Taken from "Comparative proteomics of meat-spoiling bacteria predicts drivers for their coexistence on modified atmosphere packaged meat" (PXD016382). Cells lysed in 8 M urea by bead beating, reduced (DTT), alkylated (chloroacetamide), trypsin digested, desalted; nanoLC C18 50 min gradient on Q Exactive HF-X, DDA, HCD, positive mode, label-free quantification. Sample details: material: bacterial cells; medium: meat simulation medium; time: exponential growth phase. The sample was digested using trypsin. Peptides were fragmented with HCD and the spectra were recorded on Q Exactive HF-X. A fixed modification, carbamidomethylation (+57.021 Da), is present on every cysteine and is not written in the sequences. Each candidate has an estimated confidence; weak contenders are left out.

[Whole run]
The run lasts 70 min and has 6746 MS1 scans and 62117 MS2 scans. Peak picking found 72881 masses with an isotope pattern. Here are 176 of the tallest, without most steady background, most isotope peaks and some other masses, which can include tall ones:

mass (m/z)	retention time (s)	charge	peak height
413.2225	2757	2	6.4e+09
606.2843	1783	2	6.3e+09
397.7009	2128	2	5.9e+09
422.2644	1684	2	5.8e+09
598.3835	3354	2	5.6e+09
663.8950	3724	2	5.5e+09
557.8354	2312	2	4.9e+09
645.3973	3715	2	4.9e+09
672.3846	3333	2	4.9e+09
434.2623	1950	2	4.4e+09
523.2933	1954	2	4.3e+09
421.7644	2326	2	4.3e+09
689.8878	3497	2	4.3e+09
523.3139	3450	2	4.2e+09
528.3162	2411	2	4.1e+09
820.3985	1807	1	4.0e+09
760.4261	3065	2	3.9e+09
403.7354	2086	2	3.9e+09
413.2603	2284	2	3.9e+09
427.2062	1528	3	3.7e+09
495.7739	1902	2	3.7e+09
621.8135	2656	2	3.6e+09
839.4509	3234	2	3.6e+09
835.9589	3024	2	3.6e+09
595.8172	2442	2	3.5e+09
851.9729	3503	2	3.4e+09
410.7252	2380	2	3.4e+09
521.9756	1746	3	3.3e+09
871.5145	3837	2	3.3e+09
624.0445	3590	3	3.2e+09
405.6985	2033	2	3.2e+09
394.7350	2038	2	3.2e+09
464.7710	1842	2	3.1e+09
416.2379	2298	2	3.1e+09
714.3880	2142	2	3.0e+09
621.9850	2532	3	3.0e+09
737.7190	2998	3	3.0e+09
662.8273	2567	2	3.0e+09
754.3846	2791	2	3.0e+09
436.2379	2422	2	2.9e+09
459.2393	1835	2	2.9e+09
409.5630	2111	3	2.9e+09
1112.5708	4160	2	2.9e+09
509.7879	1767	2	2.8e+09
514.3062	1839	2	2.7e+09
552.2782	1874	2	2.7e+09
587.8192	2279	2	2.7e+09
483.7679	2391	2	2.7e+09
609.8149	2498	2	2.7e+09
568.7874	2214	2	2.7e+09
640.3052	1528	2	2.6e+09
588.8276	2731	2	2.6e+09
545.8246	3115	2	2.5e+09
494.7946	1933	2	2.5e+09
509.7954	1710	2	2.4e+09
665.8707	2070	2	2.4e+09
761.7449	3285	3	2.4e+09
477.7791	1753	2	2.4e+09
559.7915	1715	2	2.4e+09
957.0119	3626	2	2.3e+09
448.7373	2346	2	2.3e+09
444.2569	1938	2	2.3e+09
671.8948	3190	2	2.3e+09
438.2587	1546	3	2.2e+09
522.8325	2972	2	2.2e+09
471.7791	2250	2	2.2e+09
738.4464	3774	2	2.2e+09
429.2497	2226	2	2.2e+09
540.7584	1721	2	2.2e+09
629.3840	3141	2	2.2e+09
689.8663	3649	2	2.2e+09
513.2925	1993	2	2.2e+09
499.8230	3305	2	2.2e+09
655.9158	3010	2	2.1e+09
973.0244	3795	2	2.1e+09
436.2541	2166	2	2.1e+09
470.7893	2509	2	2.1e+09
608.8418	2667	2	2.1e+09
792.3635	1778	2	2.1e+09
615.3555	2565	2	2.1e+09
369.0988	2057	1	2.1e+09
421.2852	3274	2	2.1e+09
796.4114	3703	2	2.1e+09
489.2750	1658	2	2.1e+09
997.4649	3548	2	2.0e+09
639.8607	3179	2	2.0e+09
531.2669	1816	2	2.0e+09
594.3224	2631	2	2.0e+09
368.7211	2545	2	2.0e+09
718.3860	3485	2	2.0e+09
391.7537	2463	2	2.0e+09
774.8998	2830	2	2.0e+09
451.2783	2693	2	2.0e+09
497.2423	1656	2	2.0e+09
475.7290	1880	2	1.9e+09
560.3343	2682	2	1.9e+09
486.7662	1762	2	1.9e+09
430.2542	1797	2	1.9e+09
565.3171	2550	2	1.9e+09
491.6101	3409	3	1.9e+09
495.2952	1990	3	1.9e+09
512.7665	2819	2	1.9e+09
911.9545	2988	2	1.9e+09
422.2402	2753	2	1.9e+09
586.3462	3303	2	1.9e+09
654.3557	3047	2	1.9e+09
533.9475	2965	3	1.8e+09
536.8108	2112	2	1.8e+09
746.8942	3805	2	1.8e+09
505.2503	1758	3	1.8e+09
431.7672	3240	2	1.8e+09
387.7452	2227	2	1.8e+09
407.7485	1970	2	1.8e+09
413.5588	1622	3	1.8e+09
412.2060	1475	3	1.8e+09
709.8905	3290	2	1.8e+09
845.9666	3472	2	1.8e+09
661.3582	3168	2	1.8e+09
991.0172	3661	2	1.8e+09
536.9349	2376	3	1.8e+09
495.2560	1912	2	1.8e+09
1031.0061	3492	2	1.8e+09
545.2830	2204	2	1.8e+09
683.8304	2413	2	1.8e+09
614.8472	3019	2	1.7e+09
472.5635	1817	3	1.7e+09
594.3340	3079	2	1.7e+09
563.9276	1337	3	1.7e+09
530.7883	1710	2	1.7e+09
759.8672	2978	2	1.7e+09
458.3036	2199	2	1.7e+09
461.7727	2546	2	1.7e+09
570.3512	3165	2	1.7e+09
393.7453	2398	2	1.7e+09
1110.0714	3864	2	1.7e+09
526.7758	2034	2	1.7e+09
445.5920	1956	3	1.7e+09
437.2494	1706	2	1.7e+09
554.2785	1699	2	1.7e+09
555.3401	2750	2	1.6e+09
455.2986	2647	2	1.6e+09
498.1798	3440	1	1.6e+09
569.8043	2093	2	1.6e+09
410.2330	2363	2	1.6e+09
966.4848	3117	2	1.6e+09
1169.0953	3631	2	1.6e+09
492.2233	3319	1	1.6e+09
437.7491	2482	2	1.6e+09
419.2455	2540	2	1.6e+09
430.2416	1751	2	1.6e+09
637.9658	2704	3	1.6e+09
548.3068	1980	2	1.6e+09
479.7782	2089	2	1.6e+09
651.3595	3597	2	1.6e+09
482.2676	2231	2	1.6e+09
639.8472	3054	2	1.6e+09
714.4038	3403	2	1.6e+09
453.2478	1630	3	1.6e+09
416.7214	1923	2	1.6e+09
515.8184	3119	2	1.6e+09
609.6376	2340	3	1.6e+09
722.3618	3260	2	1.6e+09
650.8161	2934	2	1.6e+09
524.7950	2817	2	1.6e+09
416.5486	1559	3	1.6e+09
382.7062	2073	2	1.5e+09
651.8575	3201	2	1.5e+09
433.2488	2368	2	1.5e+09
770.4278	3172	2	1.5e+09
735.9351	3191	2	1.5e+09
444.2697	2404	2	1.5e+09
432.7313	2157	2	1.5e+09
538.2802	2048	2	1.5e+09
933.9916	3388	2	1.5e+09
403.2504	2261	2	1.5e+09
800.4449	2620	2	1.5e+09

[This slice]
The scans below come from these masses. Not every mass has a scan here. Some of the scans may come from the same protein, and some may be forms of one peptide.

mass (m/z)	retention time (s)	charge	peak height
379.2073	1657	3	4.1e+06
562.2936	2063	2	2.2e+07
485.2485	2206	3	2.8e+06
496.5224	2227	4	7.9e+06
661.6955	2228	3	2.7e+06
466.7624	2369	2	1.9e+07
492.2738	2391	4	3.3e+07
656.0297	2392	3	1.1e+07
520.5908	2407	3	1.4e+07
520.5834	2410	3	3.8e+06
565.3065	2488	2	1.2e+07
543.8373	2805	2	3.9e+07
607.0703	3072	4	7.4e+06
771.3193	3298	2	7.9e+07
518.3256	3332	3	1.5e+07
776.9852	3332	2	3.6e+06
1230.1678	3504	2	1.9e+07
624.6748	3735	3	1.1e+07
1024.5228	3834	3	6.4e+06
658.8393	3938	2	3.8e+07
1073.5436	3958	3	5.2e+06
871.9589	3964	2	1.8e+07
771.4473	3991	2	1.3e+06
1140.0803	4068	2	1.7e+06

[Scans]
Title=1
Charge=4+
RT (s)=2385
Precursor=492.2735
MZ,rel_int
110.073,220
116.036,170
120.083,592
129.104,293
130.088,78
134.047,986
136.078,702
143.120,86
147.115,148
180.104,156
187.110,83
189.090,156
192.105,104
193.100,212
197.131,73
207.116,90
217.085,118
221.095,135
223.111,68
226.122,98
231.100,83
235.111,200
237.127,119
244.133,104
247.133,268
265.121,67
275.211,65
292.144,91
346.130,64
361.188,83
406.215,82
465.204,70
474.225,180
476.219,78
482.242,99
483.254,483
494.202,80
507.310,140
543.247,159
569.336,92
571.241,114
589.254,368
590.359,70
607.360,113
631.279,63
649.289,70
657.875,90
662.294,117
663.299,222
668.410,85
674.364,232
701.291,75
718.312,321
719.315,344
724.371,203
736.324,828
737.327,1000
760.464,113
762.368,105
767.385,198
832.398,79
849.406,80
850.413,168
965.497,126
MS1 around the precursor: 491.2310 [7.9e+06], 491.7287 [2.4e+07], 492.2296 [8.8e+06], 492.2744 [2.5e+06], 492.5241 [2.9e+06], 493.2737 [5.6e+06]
Interpreted peaks: immonium H (110.073); y1-H2O (129.104); y1-NH3 (130.088); immonium Y (136.078); y1 (147.115); b3++ (180.104); b2 (231.100); int(PGH) (292.144); y7++ (406.215); y9++ (483.254); b5 (569.336); b6 (668.410); y6 (674.364); y9 (965.497)
Peptide matches:
* TEKPIVYAVPGHPMVAEK, 90%

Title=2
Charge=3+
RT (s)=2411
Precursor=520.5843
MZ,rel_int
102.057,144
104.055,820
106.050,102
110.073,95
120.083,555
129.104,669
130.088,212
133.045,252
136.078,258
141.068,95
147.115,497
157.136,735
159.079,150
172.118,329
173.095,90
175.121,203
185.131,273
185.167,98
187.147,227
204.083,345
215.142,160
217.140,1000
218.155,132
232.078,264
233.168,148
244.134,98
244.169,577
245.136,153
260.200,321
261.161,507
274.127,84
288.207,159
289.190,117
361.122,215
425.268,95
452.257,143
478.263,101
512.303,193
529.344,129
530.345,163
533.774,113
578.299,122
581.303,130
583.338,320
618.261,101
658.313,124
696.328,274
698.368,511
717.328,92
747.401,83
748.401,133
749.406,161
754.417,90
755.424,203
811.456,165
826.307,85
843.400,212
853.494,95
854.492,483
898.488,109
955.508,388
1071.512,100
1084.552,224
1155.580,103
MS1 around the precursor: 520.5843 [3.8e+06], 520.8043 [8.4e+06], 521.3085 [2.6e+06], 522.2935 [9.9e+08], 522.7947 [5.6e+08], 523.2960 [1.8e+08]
Interpreted peaks: immonium E (102.057); immonium M (104.055); immonium H (110.073); immonium C(cam) (133.045); y1 (175.121); a2 (217.140); b2 (245.136); y2 (288.207); int(CAE) (361.122); y3 (425.268); y9++ (478.263); y4 (512.303); y10-H2O++ (533.774); y11++ (578.299); y5 (583.338); y12++ (658.313); y6 (698.368); y7 (811.456); y8 (898.488); y9 (955.508); y10 (1084.552); y11 (1155.580)
Peptide matches:
* MLCAEGSIDASHLR, 90%

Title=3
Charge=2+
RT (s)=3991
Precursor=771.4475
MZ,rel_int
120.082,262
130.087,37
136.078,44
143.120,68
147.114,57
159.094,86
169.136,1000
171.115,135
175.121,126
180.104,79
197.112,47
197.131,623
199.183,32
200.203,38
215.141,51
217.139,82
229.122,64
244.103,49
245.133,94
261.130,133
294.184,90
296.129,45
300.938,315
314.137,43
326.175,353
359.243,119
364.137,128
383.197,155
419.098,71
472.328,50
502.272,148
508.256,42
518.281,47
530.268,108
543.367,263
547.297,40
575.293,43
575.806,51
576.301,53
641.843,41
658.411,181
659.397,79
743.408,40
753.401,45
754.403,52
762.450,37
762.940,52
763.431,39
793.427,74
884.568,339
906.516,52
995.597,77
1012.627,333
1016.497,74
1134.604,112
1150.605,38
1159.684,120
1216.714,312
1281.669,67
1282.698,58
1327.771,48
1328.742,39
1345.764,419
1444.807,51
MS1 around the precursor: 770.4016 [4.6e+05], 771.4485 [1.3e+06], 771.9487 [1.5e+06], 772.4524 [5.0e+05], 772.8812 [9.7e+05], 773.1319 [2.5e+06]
Interpreted peaks: immonium F (120.082); a2 (169.136); y1 (175.121); b2 (197.131); int(VE) (229.122); b3 (326.175); y3 (359.243); b4 (383.197); y4 (472.328); a5 (502.272); b5 (530.268); y5 (543.367); b7-H2O (753.401); precursor-NH3++ (762.940); y8 (884.568); y9-NH3 (995.597); y9 (1012.627); y11 (1216.714); y12-NH3 (1328.742); y12 (1345.764)
Peptide matches:
* PVEGFQLLDALALR, 99%

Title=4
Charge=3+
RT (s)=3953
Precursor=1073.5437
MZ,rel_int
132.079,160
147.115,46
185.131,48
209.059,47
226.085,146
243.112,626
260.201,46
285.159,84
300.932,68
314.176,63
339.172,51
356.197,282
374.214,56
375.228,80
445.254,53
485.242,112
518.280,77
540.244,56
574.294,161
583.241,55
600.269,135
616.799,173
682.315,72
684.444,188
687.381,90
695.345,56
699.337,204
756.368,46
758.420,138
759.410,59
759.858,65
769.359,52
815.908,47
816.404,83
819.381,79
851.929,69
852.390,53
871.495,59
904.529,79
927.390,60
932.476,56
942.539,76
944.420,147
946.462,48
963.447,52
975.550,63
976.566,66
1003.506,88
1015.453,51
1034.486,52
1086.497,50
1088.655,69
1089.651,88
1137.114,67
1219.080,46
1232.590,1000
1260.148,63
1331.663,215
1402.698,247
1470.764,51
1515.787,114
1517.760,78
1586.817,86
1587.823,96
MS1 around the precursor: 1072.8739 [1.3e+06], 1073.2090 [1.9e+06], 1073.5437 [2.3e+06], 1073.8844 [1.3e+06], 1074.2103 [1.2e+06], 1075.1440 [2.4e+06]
Interpreted peaks: y1 (147.115); int(LA) (185.131); b2-NH3 (226.085); b2 (243.112); int(LAE) (314.176); b3-NH3 (339.172); b3 (356.197); int(PYL) (374.214); int(PYLA) (445.254); b4 (485.242); y4 (518.280); int(PYLAE) (574.294); b5-NH3 (583.241); b5 (600.269); y11++ (616.799); b6-NH3 (682.315); int(PYLAEL) (687.381); b6 (699.337); b7 (756.368); b9 (944.420); y8 (963.447); y9 (1034.486); y11 (1232.590); y12 (1331.663); y13 (1402.698); y14 (1515.787); y15 (1586.817); y15 13C (1587.823)
Peptide matches:
* NQLEDVGGMPYLAELAIAVPTAANMEHYAK isolated at M+2, 99%

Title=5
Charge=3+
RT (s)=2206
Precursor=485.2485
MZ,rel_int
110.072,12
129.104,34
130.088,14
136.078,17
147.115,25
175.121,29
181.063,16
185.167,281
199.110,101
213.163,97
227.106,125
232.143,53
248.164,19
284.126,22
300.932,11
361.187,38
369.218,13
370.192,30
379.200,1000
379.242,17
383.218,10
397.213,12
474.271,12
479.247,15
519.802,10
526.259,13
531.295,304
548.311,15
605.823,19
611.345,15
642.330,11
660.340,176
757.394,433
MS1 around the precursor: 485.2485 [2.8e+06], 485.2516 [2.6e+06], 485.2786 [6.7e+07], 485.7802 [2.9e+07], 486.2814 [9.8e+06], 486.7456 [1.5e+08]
Interpreted peaks: no ion series assigned
Peptide matches: no peptide assigned

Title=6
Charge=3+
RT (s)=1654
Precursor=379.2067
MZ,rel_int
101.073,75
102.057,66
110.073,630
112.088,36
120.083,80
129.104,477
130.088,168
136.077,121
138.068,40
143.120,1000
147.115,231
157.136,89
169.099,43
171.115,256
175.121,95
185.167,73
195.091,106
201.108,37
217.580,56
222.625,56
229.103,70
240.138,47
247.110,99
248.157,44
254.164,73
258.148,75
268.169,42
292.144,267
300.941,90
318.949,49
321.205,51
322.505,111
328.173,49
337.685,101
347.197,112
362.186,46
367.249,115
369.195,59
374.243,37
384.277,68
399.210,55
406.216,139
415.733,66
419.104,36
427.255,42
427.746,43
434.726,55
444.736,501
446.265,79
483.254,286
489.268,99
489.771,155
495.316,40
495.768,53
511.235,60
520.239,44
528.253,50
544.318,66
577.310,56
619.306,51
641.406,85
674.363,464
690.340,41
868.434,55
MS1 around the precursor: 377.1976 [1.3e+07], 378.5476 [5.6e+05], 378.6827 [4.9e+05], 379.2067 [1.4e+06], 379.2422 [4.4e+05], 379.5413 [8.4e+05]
Against scan 1, this peptide measures about 830.47 Da lighter. The peaks in common include scan 1's y1, y6, y7++ and y9++.
Interpreted peaks: immonium E (102.057); immonium H (110.073); y1-H2O (129.104); y1-NH3 (130.088); a2 (143.120); y1 (147.115); b2 (171.115); int(GH) (195.091); int(PM-CO) (201.108); b5-H2O++ (222.625); int(PM) (229.103); y2-H2O (258.148); b3 (268.169); int(PGH) (292.144); y9+++ (322.505); int(PMV) (328.173); y6++ (337.685); y3 (347.197); int(PMVA) (399.210); y7++ (406.216); y8++ (434.726); y4 (446.265); y9++ (483.254); int(PGHPM) (520.239); int(PMVAE) (528.253); y5 (577.310); int(PGHPMV) (619.306); y6 (674.363)
Peptide matches:
* AVPGHPMVAEK, 99%

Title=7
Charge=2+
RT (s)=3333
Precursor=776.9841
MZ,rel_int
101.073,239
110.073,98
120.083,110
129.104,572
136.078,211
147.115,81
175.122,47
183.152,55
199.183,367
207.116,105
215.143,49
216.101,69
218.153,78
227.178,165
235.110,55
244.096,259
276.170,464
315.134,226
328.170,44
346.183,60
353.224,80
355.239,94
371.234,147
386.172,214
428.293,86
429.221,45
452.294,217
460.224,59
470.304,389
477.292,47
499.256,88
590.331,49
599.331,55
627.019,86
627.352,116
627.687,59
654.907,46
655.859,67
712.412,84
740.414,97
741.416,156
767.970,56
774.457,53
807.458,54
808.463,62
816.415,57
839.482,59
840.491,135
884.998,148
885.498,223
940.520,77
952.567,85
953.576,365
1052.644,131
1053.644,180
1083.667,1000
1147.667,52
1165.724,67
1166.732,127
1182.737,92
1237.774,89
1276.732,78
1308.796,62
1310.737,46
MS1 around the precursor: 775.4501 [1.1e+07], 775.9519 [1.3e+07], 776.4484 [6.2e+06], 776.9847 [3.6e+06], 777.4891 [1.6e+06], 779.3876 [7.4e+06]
Interpreted peaks: immonium Q (101.073); y1 (175.122); a2 (215.143); b3-H2O (353.224); b3 (371.234); b4-H2O (452.294); b4 (470.304); y5 (590.331); y7 (774.457); y10 (1083.667); y11 (1182.737)
Peptide matches:
* ELKVPVIALSQLSR, 90%
Apparently also in the isolation window: NEAALVLVHVIDTR, charge 2, m/z 775.45; its peaks: b2 (244.096); y2 (276.170); b3 (315.134); b4 (386.172); b5 (499.256); y6 (740.414); y7 (839.482); y8 (952.567)

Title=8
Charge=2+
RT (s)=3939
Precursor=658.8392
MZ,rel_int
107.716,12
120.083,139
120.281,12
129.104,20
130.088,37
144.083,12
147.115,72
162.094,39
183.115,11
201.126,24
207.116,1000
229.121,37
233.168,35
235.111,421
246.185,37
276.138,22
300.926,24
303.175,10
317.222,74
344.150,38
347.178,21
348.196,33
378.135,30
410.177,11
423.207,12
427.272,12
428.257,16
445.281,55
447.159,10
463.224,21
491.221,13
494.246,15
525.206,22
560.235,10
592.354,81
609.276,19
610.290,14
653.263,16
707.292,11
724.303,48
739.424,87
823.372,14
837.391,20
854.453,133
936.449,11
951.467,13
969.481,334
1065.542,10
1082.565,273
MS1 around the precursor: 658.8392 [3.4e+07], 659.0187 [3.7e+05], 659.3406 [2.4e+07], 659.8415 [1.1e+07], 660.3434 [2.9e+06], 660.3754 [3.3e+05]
Interpreted peaks: immonium F (120.083); y1-H2O (129.104); y1-NH3 (130.088); y1 (147.115); int(LD-CO) (201.126); a2 (207.116); int(LD) (229.121); b2 (235.111); y2 (246.185); int(FQ) (276.138); y3 (317.222); int(LDD) (344.150); int(FQA) (347.178); b3 (348.196); int(DDF) (378.135); int(DFF) (410.177); int(FFQ) (423.207); y4-H2O (427.272); y4-NH3 (428.257); y4 (445.281); b4 (463.224); int(FLDD) (491.221); int(FFQA) (494.246); int(DDFF) (525.206); y5 (592.354); y6 (739.424); y7 (854.453); y8-H2O (951.467); y8 (969.481); y9-NH3 (1065.542); y9 (1082.565)
Peptide matches:
* SFLDDFFQAVK, 99%

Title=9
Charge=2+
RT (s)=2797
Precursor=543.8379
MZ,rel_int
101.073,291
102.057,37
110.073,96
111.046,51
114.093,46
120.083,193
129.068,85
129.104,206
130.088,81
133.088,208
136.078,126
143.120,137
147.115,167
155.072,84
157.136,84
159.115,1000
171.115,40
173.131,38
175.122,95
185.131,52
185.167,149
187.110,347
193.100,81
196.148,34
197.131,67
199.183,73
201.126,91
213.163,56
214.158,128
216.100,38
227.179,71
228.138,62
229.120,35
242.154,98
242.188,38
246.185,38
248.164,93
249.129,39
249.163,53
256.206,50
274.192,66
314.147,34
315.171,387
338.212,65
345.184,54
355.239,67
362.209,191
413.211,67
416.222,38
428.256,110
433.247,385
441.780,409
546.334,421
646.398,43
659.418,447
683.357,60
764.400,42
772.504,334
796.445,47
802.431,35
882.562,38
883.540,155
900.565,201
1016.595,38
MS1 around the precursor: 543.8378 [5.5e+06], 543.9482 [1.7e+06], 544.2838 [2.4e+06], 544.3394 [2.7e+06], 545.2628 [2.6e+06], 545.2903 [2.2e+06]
Interpreted peaks: immonium Q (101.073); y1-H2O (129.104); y1-NH3 (130.088); y1 (147.115); int(LA-CO) (157.136); a2 (159.115); int(LA) (185.131); b2 (187.110); int(LL-CO) (199.183); int(QL-CO) (214.158); int(NT) (216.100); int(LL) (227.179); int(VQ) (228.138); int(QL) (242.154); y2 (248.164); b3 (315.171); y3-NH3 (345.184); int(QLL) (355.239); y3 (362.209); y4-NH3 (416.222); b4 (428.256); y4 (433.247); y8-H2O++ (441.780); y5 (546.334); y6 (659.418); y7 (772.504); y8-H2O (882.562); y8-NH3 (883.540); y8 (900.565)
Peptide matches:
* SVQLLLANTK, 99%

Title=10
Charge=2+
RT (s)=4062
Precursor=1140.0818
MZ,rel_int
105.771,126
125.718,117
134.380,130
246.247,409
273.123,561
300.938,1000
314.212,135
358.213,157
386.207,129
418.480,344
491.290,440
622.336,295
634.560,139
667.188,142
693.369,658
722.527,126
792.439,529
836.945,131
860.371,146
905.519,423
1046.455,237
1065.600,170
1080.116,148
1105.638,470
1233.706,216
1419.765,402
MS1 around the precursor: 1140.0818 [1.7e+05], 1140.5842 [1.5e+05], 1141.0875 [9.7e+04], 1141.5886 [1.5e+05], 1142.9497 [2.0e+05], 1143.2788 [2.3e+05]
Interpreted peaks: b3 (273.123); int(SLI) (314.212); a4 (358.213); b4 (386.207); y5 (491.290); y6 (622.336); y7 (693.369); y8 (792.439); b8 (860.371); y9 (905.519); b9 (1046.455); y11 (1105.638); y12 (1233.706); y13 (1419.765)
Peptide matches:
* TGNLSEEEWQSLIVAMGSLSK, 90%

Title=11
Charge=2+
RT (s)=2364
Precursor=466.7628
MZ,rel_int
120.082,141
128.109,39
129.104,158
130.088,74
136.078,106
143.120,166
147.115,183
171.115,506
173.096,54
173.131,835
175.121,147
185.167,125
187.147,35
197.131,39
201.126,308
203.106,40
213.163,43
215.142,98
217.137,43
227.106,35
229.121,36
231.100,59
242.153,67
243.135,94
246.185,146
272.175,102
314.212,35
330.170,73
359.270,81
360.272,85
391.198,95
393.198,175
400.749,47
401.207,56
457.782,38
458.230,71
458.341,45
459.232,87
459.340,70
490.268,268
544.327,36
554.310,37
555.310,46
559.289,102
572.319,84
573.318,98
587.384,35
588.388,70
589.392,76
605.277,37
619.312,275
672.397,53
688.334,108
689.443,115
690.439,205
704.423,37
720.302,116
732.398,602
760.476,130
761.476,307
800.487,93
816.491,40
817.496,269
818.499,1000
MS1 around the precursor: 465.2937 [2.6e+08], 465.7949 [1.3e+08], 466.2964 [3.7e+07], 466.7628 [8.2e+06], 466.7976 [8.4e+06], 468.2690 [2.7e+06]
Interpreted peaks: a2 (173.131); y1 (175.121); b2 (201.126); b3 (314.212); y3 (391.198); y4 (490.268); y5 (619.312); y6 (732.398)
Peptide matches:
* SILEVSER, 98%
Apparently also in the isolation window: LGATEVIVK, charge 2, m/z 465.29; its peaks: y1 (147.115); b2 (171.115); b3 (242.153); y2 (246.185); y3 (359.270); y4 (458.341); y5 (587.384); y8 (816.491)

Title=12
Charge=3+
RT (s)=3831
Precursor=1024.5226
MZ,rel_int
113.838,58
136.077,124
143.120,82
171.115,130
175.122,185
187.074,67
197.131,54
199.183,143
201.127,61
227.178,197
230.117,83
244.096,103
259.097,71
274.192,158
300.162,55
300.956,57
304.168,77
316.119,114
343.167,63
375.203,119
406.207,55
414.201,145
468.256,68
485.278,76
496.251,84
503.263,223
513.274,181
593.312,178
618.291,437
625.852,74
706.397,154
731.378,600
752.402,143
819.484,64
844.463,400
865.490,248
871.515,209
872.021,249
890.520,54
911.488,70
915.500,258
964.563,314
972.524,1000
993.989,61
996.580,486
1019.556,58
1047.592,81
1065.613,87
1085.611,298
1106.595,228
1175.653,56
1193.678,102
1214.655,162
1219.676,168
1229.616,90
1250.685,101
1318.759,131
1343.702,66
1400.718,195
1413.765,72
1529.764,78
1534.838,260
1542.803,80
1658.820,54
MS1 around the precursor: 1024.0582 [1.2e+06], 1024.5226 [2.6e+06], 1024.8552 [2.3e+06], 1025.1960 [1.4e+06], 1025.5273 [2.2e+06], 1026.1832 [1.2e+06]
Interpreted peaks: immonium Y (136.077); y1 (175.122); int(EG) (187.074); a2 (199.183); int(VT) (201.127); b2 (227.178); int(TQ) (230.117); int(DQ) (244.096); int(EE) (259.097); y2 (304.168); int(EEG) (316.119); y3 (375.203); y4 (503.263); y5 (618.291); b12++ (625.852); y6 (731.378); b7 (752.402); y7 (844.463); b8 (865.490); y8 (915.500); b9 (964.563); y9 (972.524); b18++ (993.989); b10-H2O (1047.592); b10 (1065.613); y10 (1085.611); b11-H2O (1175.653); b11 (1193.678); y11 (1214.655); b12 (1250.685); y12 (1343.702); y13 (1400.718); b13 (1413.765); y14 (1529.764); b14 (1542.803); y15 (1658.820)
Peptide matches:
* LIHTATDIVTQGYEEGEELGAILDQAER, 99%
Apparently also in the isolation window: AVENVNTVISEAILGFDVR, charge 2, m/z 1023.56; its peaks: b2 (171.115); y2 (274.192); b3 (300.162); b4 (414.201); b5 (513.274); y5 (593.312); y6 (706.397); y7 (819.484); y8 (890.520); y10 (1106.595); y12 (1318.759)

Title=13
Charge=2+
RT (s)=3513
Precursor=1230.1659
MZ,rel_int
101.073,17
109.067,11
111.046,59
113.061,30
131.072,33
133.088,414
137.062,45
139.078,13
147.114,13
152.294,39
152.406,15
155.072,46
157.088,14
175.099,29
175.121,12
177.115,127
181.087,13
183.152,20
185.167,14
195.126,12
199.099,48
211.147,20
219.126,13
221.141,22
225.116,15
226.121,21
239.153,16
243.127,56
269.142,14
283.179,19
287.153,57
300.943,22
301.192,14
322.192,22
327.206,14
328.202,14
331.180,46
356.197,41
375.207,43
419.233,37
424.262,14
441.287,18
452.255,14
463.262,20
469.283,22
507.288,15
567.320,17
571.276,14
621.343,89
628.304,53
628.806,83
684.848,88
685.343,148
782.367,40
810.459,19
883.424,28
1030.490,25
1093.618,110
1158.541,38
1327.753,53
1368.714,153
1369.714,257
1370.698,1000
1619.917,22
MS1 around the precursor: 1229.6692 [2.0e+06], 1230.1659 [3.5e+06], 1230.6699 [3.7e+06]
Interpreted peaks: no ion series assigned
Peptide matches: no reliable match

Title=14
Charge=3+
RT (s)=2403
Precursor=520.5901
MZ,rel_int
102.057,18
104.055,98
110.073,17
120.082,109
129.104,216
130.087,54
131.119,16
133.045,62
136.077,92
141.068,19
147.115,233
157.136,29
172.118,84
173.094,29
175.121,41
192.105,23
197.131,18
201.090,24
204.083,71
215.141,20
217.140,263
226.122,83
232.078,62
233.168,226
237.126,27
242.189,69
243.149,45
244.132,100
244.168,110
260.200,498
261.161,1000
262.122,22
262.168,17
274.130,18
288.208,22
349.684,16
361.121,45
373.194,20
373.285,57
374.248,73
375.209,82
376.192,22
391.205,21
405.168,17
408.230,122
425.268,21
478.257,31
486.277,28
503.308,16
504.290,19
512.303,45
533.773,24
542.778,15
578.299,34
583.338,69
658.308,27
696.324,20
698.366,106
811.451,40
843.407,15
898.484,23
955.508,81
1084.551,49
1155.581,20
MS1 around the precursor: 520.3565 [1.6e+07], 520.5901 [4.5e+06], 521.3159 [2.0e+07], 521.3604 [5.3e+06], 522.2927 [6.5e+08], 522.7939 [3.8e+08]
Same precursor as scan 2 and at about the same time. The peaks in common include scan 2's y7, y8, y9, y9++, y10, y11, y11++ and y12++.
Interpreted peaks: immonium E (102.057); immonium M (104.055); immonium H (110.073); immonium C(cam) (133.045); y1 (175.121); a2 (217.140); y2 (288.208); y6++ (349.684); int(CAE) (361.121); b3 (405.168); y3 (425.268); y9++ (478.257); y4 (512.303); y10-H2O++ (533.773); y10++ (542.778); y11++ (578.299); y5 (583.338); y12++ (658.308); y6 (698.366); y7 (811.451); y8 (898.484); y9 (955.508); y10 (1084.551); y11 (1155.581)
Peptide matches:
* MLCAEGSIDASHLR, 99%

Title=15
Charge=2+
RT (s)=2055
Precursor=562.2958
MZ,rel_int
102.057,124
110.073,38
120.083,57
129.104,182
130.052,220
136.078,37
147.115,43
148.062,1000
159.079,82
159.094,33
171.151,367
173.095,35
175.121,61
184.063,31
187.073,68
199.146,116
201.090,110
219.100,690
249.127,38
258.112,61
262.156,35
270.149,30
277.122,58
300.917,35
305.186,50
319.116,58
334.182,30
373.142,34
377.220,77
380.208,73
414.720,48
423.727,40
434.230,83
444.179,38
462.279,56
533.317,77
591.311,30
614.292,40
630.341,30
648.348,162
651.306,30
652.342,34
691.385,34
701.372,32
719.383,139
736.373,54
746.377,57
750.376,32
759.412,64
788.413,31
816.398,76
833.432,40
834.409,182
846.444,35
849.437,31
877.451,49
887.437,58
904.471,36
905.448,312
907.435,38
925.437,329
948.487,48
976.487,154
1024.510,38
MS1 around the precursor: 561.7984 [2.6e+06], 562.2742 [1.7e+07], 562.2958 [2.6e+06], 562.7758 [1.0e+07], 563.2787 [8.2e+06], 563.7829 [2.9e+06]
Interpreted peaks: immonium E (102.057); immonium F (120.083); y1-H2O (129.104); y1 (147.115); a2 (171.151); b2 (199.146); y3 (305.186); y4 (434.230); y6 (652.342); y9-H2O (907.435); y9 (925.437); y10 (1024.510)
Peptide matches:
* VVGSEFAETGK, 99%

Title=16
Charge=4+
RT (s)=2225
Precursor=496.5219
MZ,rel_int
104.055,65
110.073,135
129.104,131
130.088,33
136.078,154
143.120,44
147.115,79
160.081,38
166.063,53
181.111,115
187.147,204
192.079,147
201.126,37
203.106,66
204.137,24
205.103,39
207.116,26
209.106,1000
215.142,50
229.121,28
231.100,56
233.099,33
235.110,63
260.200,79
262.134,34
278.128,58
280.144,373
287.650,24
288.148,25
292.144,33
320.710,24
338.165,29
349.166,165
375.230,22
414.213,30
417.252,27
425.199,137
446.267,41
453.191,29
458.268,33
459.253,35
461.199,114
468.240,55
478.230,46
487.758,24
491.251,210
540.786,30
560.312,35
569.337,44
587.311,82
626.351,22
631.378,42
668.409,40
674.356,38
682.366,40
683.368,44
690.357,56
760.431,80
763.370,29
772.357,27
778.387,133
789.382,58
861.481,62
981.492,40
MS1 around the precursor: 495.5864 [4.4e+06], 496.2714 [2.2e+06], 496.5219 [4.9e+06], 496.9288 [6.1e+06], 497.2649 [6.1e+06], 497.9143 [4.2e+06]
Interpreted peaks: immonium M (104.055); immonium H (110.073); y1-H2O (129.104); y1-NH3 (130.088); immonium Y (136.078); y1 (147.115); a2 (203.106); b2 (231.100); y5-H2O++ (288.148); int(PGH) (292.144); y7++ (414.213); y4 (446.267); y9-CH4SO++ (459.253); y9++ (491.251); y10++ (540.786); b5 (569.337); b6 (668.409); y6 (690.357); y9 (981.492)
Peptide matches:
* TEKPIVYAVPGHPM[Oxidation]VAEK isolated at M+1, 95%

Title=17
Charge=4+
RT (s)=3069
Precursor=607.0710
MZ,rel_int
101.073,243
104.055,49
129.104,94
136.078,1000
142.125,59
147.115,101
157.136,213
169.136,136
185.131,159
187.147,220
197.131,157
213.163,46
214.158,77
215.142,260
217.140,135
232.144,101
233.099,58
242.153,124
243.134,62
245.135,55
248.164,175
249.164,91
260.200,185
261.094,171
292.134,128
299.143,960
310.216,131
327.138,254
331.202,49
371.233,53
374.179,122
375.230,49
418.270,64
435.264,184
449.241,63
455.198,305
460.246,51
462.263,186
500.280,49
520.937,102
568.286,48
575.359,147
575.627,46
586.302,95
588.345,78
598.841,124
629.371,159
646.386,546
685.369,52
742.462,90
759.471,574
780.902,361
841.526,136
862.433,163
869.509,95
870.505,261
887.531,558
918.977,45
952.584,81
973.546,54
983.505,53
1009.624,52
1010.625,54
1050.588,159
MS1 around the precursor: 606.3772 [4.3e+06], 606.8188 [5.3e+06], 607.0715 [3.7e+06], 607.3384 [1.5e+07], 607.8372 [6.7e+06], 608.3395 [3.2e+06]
Interpreted peaks: immonium Q (101.073); immonium M (104.055); y1-H2O (129.104); immonium Y (136.078); y1 (147.115); a2 (187.147); b2-H2O (197.131); b2 (215.142); b3-H2O (310.216); int(LME) (374.179); y5 (449.241); y15+++ (520.937); y6-H2O (568.286); y6 (586.302); y7 (685.369); y15++ (780.902); y16++ (862.433); y17++ (918.977); y18++ (983.505)
Peptide matches:
* LTLMEIYPDDHQVALVHSAGSK isolated at M+1, 90%

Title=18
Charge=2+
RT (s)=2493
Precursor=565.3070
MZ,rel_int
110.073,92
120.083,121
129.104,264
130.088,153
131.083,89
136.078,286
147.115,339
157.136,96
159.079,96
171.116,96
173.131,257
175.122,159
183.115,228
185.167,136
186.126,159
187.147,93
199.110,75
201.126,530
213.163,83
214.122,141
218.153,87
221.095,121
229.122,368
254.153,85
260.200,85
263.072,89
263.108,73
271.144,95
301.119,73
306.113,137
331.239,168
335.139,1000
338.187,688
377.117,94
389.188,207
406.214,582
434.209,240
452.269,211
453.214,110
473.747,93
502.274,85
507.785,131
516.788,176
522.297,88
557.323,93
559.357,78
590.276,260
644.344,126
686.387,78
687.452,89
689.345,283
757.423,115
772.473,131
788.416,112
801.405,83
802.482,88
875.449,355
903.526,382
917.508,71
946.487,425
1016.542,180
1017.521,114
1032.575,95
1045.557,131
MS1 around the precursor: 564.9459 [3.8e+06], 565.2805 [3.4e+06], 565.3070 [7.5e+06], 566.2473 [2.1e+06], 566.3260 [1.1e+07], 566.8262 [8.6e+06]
Interpreted peaks: no ion series assigned
Peptide matches: no confident match

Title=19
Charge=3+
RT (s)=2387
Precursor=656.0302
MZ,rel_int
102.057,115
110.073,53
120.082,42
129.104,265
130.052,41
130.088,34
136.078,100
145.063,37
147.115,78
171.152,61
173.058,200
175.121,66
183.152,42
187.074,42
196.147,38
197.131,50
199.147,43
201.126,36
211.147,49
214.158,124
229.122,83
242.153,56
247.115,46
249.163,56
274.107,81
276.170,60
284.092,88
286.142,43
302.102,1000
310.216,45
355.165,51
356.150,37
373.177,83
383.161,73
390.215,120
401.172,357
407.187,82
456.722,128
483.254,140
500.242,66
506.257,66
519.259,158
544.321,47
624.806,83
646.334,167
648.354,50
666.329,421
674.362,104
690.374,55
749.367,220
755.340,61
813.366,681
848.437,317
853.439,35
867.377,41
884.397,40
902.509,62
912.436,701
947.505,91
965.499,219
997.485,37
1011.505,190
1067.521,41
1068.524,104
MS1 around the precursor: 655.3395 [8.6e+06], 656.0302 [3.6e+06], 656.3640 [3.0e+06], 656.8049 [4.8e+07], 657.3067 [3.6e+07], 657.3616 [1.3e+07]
The same neutral mass as scan 1, in a different charge state and at about the same time. Recurring here: that scan's y1, y6, y9 and y9++.
Interpreted peaks: immonium E (102.057); immonium H (110.073); y1-H2O (129.104); y1-NH3 (130.088); immonium Y (136.078); y1 (147.115); b5-H2O++ (276.170); y9++ (483.254); y6 (674.362); y13-H2O++ (690.374); b8 (902.509); y9 (965.499)
Peptide matches:
* TEKPIVYAVPGHPMVAEK, 60%
Apparently also in the isolation window: DGEVVM[Oxidation]FENTR, charge 2, m/z 656.81; its peaks: b2 (173.058); y1 (175.121); b3 (302.102); y3 (390.215); b4 (401.172); b5 (500.242); y4 (519.259); y5 (666.329); y6 (813.366); y7 (912.436); y8 (1011.505)

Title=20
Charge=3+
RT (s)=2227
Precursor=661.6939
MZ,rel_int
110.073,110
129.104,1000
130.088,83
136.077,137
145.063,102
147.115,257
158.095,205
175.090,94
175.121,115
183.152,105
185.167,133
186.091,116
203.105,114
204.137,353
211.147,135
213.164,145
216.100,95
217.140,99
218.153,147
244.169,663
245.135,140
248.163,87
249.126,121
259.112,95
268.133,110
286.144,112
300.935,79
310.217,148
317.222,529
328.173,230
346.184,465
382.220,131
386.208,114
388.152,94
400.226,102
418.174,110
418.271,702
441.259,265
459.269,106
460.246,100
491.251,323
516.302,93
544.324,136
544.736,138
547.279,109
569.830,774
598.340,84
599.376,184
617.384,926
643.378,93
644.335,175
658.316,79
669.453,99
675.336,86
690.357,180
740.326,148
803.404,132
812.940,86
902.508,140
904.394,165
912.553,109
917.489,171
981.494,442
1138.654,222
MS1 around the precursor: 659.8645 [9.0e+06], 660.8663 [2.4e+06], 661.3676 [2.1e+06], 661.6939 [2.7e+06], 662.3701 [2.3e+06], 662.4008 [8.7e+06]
Interpreted peaks: immonium H (110.073); y1-H2O (129.104); y1-NH3 (130.088); immonium Y (136.077); y1 (147.115); a2 (203.105); y9++ (491.251); y6 (690.357); b8 (902.508); y9-CH4SO (917.489); y9 (981.494)
Peptide matches:
* TEKPIVYAVPGHPM[Oxidation]VAEK isolated at M+1, 60%

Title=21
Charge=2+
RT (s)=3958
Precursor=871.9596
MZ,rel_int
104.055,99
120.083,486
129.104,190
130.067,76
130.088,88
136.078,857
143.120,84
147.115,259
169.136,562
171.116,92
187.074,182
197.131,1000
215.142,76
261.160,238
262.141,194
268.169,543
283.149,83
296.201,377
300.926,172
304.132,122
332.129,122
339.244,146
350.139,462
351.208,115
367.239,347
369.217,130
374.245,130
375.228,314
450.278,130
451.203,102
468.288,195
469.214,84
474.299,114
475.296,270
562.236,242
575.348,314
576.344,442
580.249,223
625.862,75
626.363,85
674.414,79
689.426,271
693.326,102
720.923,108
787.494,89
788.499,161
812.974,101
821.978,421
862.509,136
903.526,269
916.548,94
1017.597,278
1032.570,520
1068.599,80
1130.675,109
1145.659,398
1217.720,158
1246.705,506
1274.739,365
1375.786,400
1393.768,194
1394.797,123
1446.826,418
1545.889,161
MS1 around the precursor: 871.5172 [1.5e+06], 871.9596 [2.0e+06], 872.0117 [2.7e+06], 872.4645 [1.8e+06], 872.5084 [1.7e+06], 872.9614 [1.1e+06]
Interpreted peaks: immonium F (120.083); y1-H2O (129.104); y1-NH3 (130.088); immonium Y (136.078); y1 (147.115); b2 (187.074); int(TL) (215.142); y2 (261.160); b3-H2O (332.129); b3 (350.139); y3 (374.245); int(GYFT) (469.214); y4 (475.296); y5 (576.344); b5-H2O (580.249); y6 (689.426); y7 (788.499); y8 (903.526); y9 (1032.570); y10 (1145.659); y11 (1246.705); y12 (1393.768)
Peptide matches:
* EGYFTLEDVLTTLNK, 99%
Apparently also in the isolation window: VPVATGSLTELVTVLDK, charge 2, m/z 871.51; its peaks: b2 (197.131); y2 (262.141); b3 (296.201); b4 (367.239); y3 (375.228); b5 (468.288); y4 (474.299); y5 (575.348); y6 (674.414); y8 (916.548); y9 (1017.597); y10 (1130.675); y11 (1217.720); y12 (1274.739); y13 (1375.786); y14 (1446.826); y15 (1545.889)

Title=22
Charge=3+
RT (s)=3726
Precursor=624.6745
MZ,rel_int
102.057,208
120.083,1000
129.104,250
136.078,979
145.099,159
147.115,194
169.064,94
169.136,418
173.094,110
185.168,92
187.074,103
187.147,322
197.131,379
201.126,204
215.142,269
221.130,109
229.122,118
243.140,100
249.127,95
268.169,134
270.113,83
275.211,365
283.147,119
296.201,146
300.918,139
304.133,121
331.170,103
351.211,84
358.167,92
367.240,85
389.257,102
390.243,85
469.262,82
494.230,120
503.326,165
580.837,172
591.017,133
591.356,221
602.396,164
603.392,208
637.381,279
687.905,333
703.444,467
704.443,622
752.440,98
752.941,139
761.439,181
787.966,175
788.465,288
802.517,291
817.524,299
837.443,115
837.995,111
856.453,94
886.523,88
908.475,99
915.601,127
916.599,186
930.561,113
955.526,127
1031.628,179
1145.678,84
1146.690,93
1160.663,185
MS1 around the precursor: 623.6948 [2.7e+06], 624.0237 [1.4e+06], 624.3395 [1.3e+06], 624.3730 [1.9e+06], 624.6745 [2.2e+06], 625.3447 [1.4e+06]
Interpreted peaks: a1 (102.057); immonium F (120.083); y1-H2O (129.104); immonium Y (136.078); y1 (147.115); b2-H2O (169.064); b2 (187.074); int(TL-CO) (187.147); int(TL-H2O) (197.131); int(TL) (215.142); int(FT-CO) (221.130); int(FT) (249.127); y2 (275.211); int(LED) (358.167); y3 (389.257); y10++ (580.837); y5 (603.392); y11++ (637.381); y12++ (687.905); y6 (704.443); y13-H2O++ (752.440); y13-H2O++ 13C (752.941); y13++ (761.439); y7 (817.524); y8 (916.599); y9 (1031.628); y10 (1160.663)
Peptide matches:
* EGYFTLEDVLTTLNKK isolated at M+1, 99%

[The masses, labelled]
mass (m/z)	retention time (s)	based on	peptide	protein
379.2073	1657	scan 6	AVPGHPMVAEK	SAM-dependent methyltransferase (A0AAW8R7S3)
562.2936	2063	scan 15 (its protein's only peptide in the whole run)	VVGSEFAETGK	Uric acid permease PucJ (A0A5F0MHZ4) (rests on one peptide)
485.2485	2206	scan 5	unknown	-
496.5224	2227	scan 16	TEKPIVYAVPGHPM[Oxidation]VAEK isolated at M+1	SAM-dependent methyltransferase (A0AAW8R7S3)
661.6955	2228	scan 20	TEKPIVYAVPGHPM[Oxidation]VAEK isolated at M+1 (uncertain)	SAM-dependent methyltransferase (A0AAW8R7S3), if the peptide is right
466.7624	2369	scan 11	SILEVSER	Replicative DNA helicase (A0A5F0MY62)
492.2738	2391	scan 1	TEKPIVYAVPGHPMVAEK	SAM-dependent methyltransferase (A0AAW8R7S3)
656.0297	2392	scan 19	TEKPIVYAVPGHPMVAEK (uncertain)	SAM-dependent methyltransferase (A0AAW8R7S3), if the peptide is right
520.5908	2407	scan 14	MLCAEGSIDASHLR	Replicative DNA helicase (A0A5F0MY62)
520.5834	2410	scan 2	MLCAEGSIDASHLR	Replicative DNA helicase (A0A5F0MY62)
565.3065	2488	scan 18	unknown	-
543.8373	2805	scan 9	SVQLLLANTK	SAM-dependent methyltransferase (A0AAW8R7S3)
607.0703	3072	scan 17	LTLMEIYPDDHQVALVHSAGSK isolated at M+1	SAM-dependent methyltransferase (A0AAW8R7S3)
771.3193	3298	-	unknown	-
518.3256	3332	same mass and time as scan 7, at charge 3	ELKVPVIALSQLSR	Replicative DNA helicase (A0A5F0MY62)
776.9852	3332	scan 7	ELKVPVIALSQLSR	Replicative DNA helicase (A0A5F0MY62)
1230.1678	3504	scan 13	unknown	-
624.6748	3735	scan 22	EGYFTLEDVLTTLNKK isolated at M+1	SAM-dependent methyltransferase (A0AAW8R7S3)
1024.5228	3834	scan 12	LIHTATDIVTQGYEEGEELGAILDQAER	Replicative DNA helicase (A0A5F0MY62)
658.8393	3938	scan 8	SFLDDFFQAVK	SAM-dependent methyltransferase (A0AAW8R7S3)
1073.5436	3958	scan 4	NQLEDVGGMPYLAELAIAVPTAANMEHYAK isolated at M+2	Replicative DNA helicase (A0A5F0MY62)
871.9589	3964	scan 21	EGYFTLEDVLTTLNK	SAM-dependent methyltransferase (A0AAW8R7S3)
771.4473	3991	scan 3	PVEGFQLLDALALR	SAM-dependent methyltransferase (A0AAW8R7S3)
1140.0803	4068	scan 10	TGNLSEEEWQSLIVAMGSLSK	Replicative DNA helicase (A0A5F0MY62)

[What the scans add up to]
- Scans 1, 3, 6, 8, 9, 16, 17, 21 and 22: 8 peptides of SAM-dependent methyltransferase (MX635_01770, A0AAW8R7S3). These scans cover residues 82-109, 120-130, 133-146, 172-193 and 302-317 of its 353 residues. Scans 19 and 20 may belong here too.
- Scans 2, 4, 7, 10, 11, 12 and 14: 6 peptides of Replicative DNA helicase (CKN69_02560, A0A5F0MY62). These scans cover residues 78-107, 118-153, 251-285 and 351-364 of its 460 residues.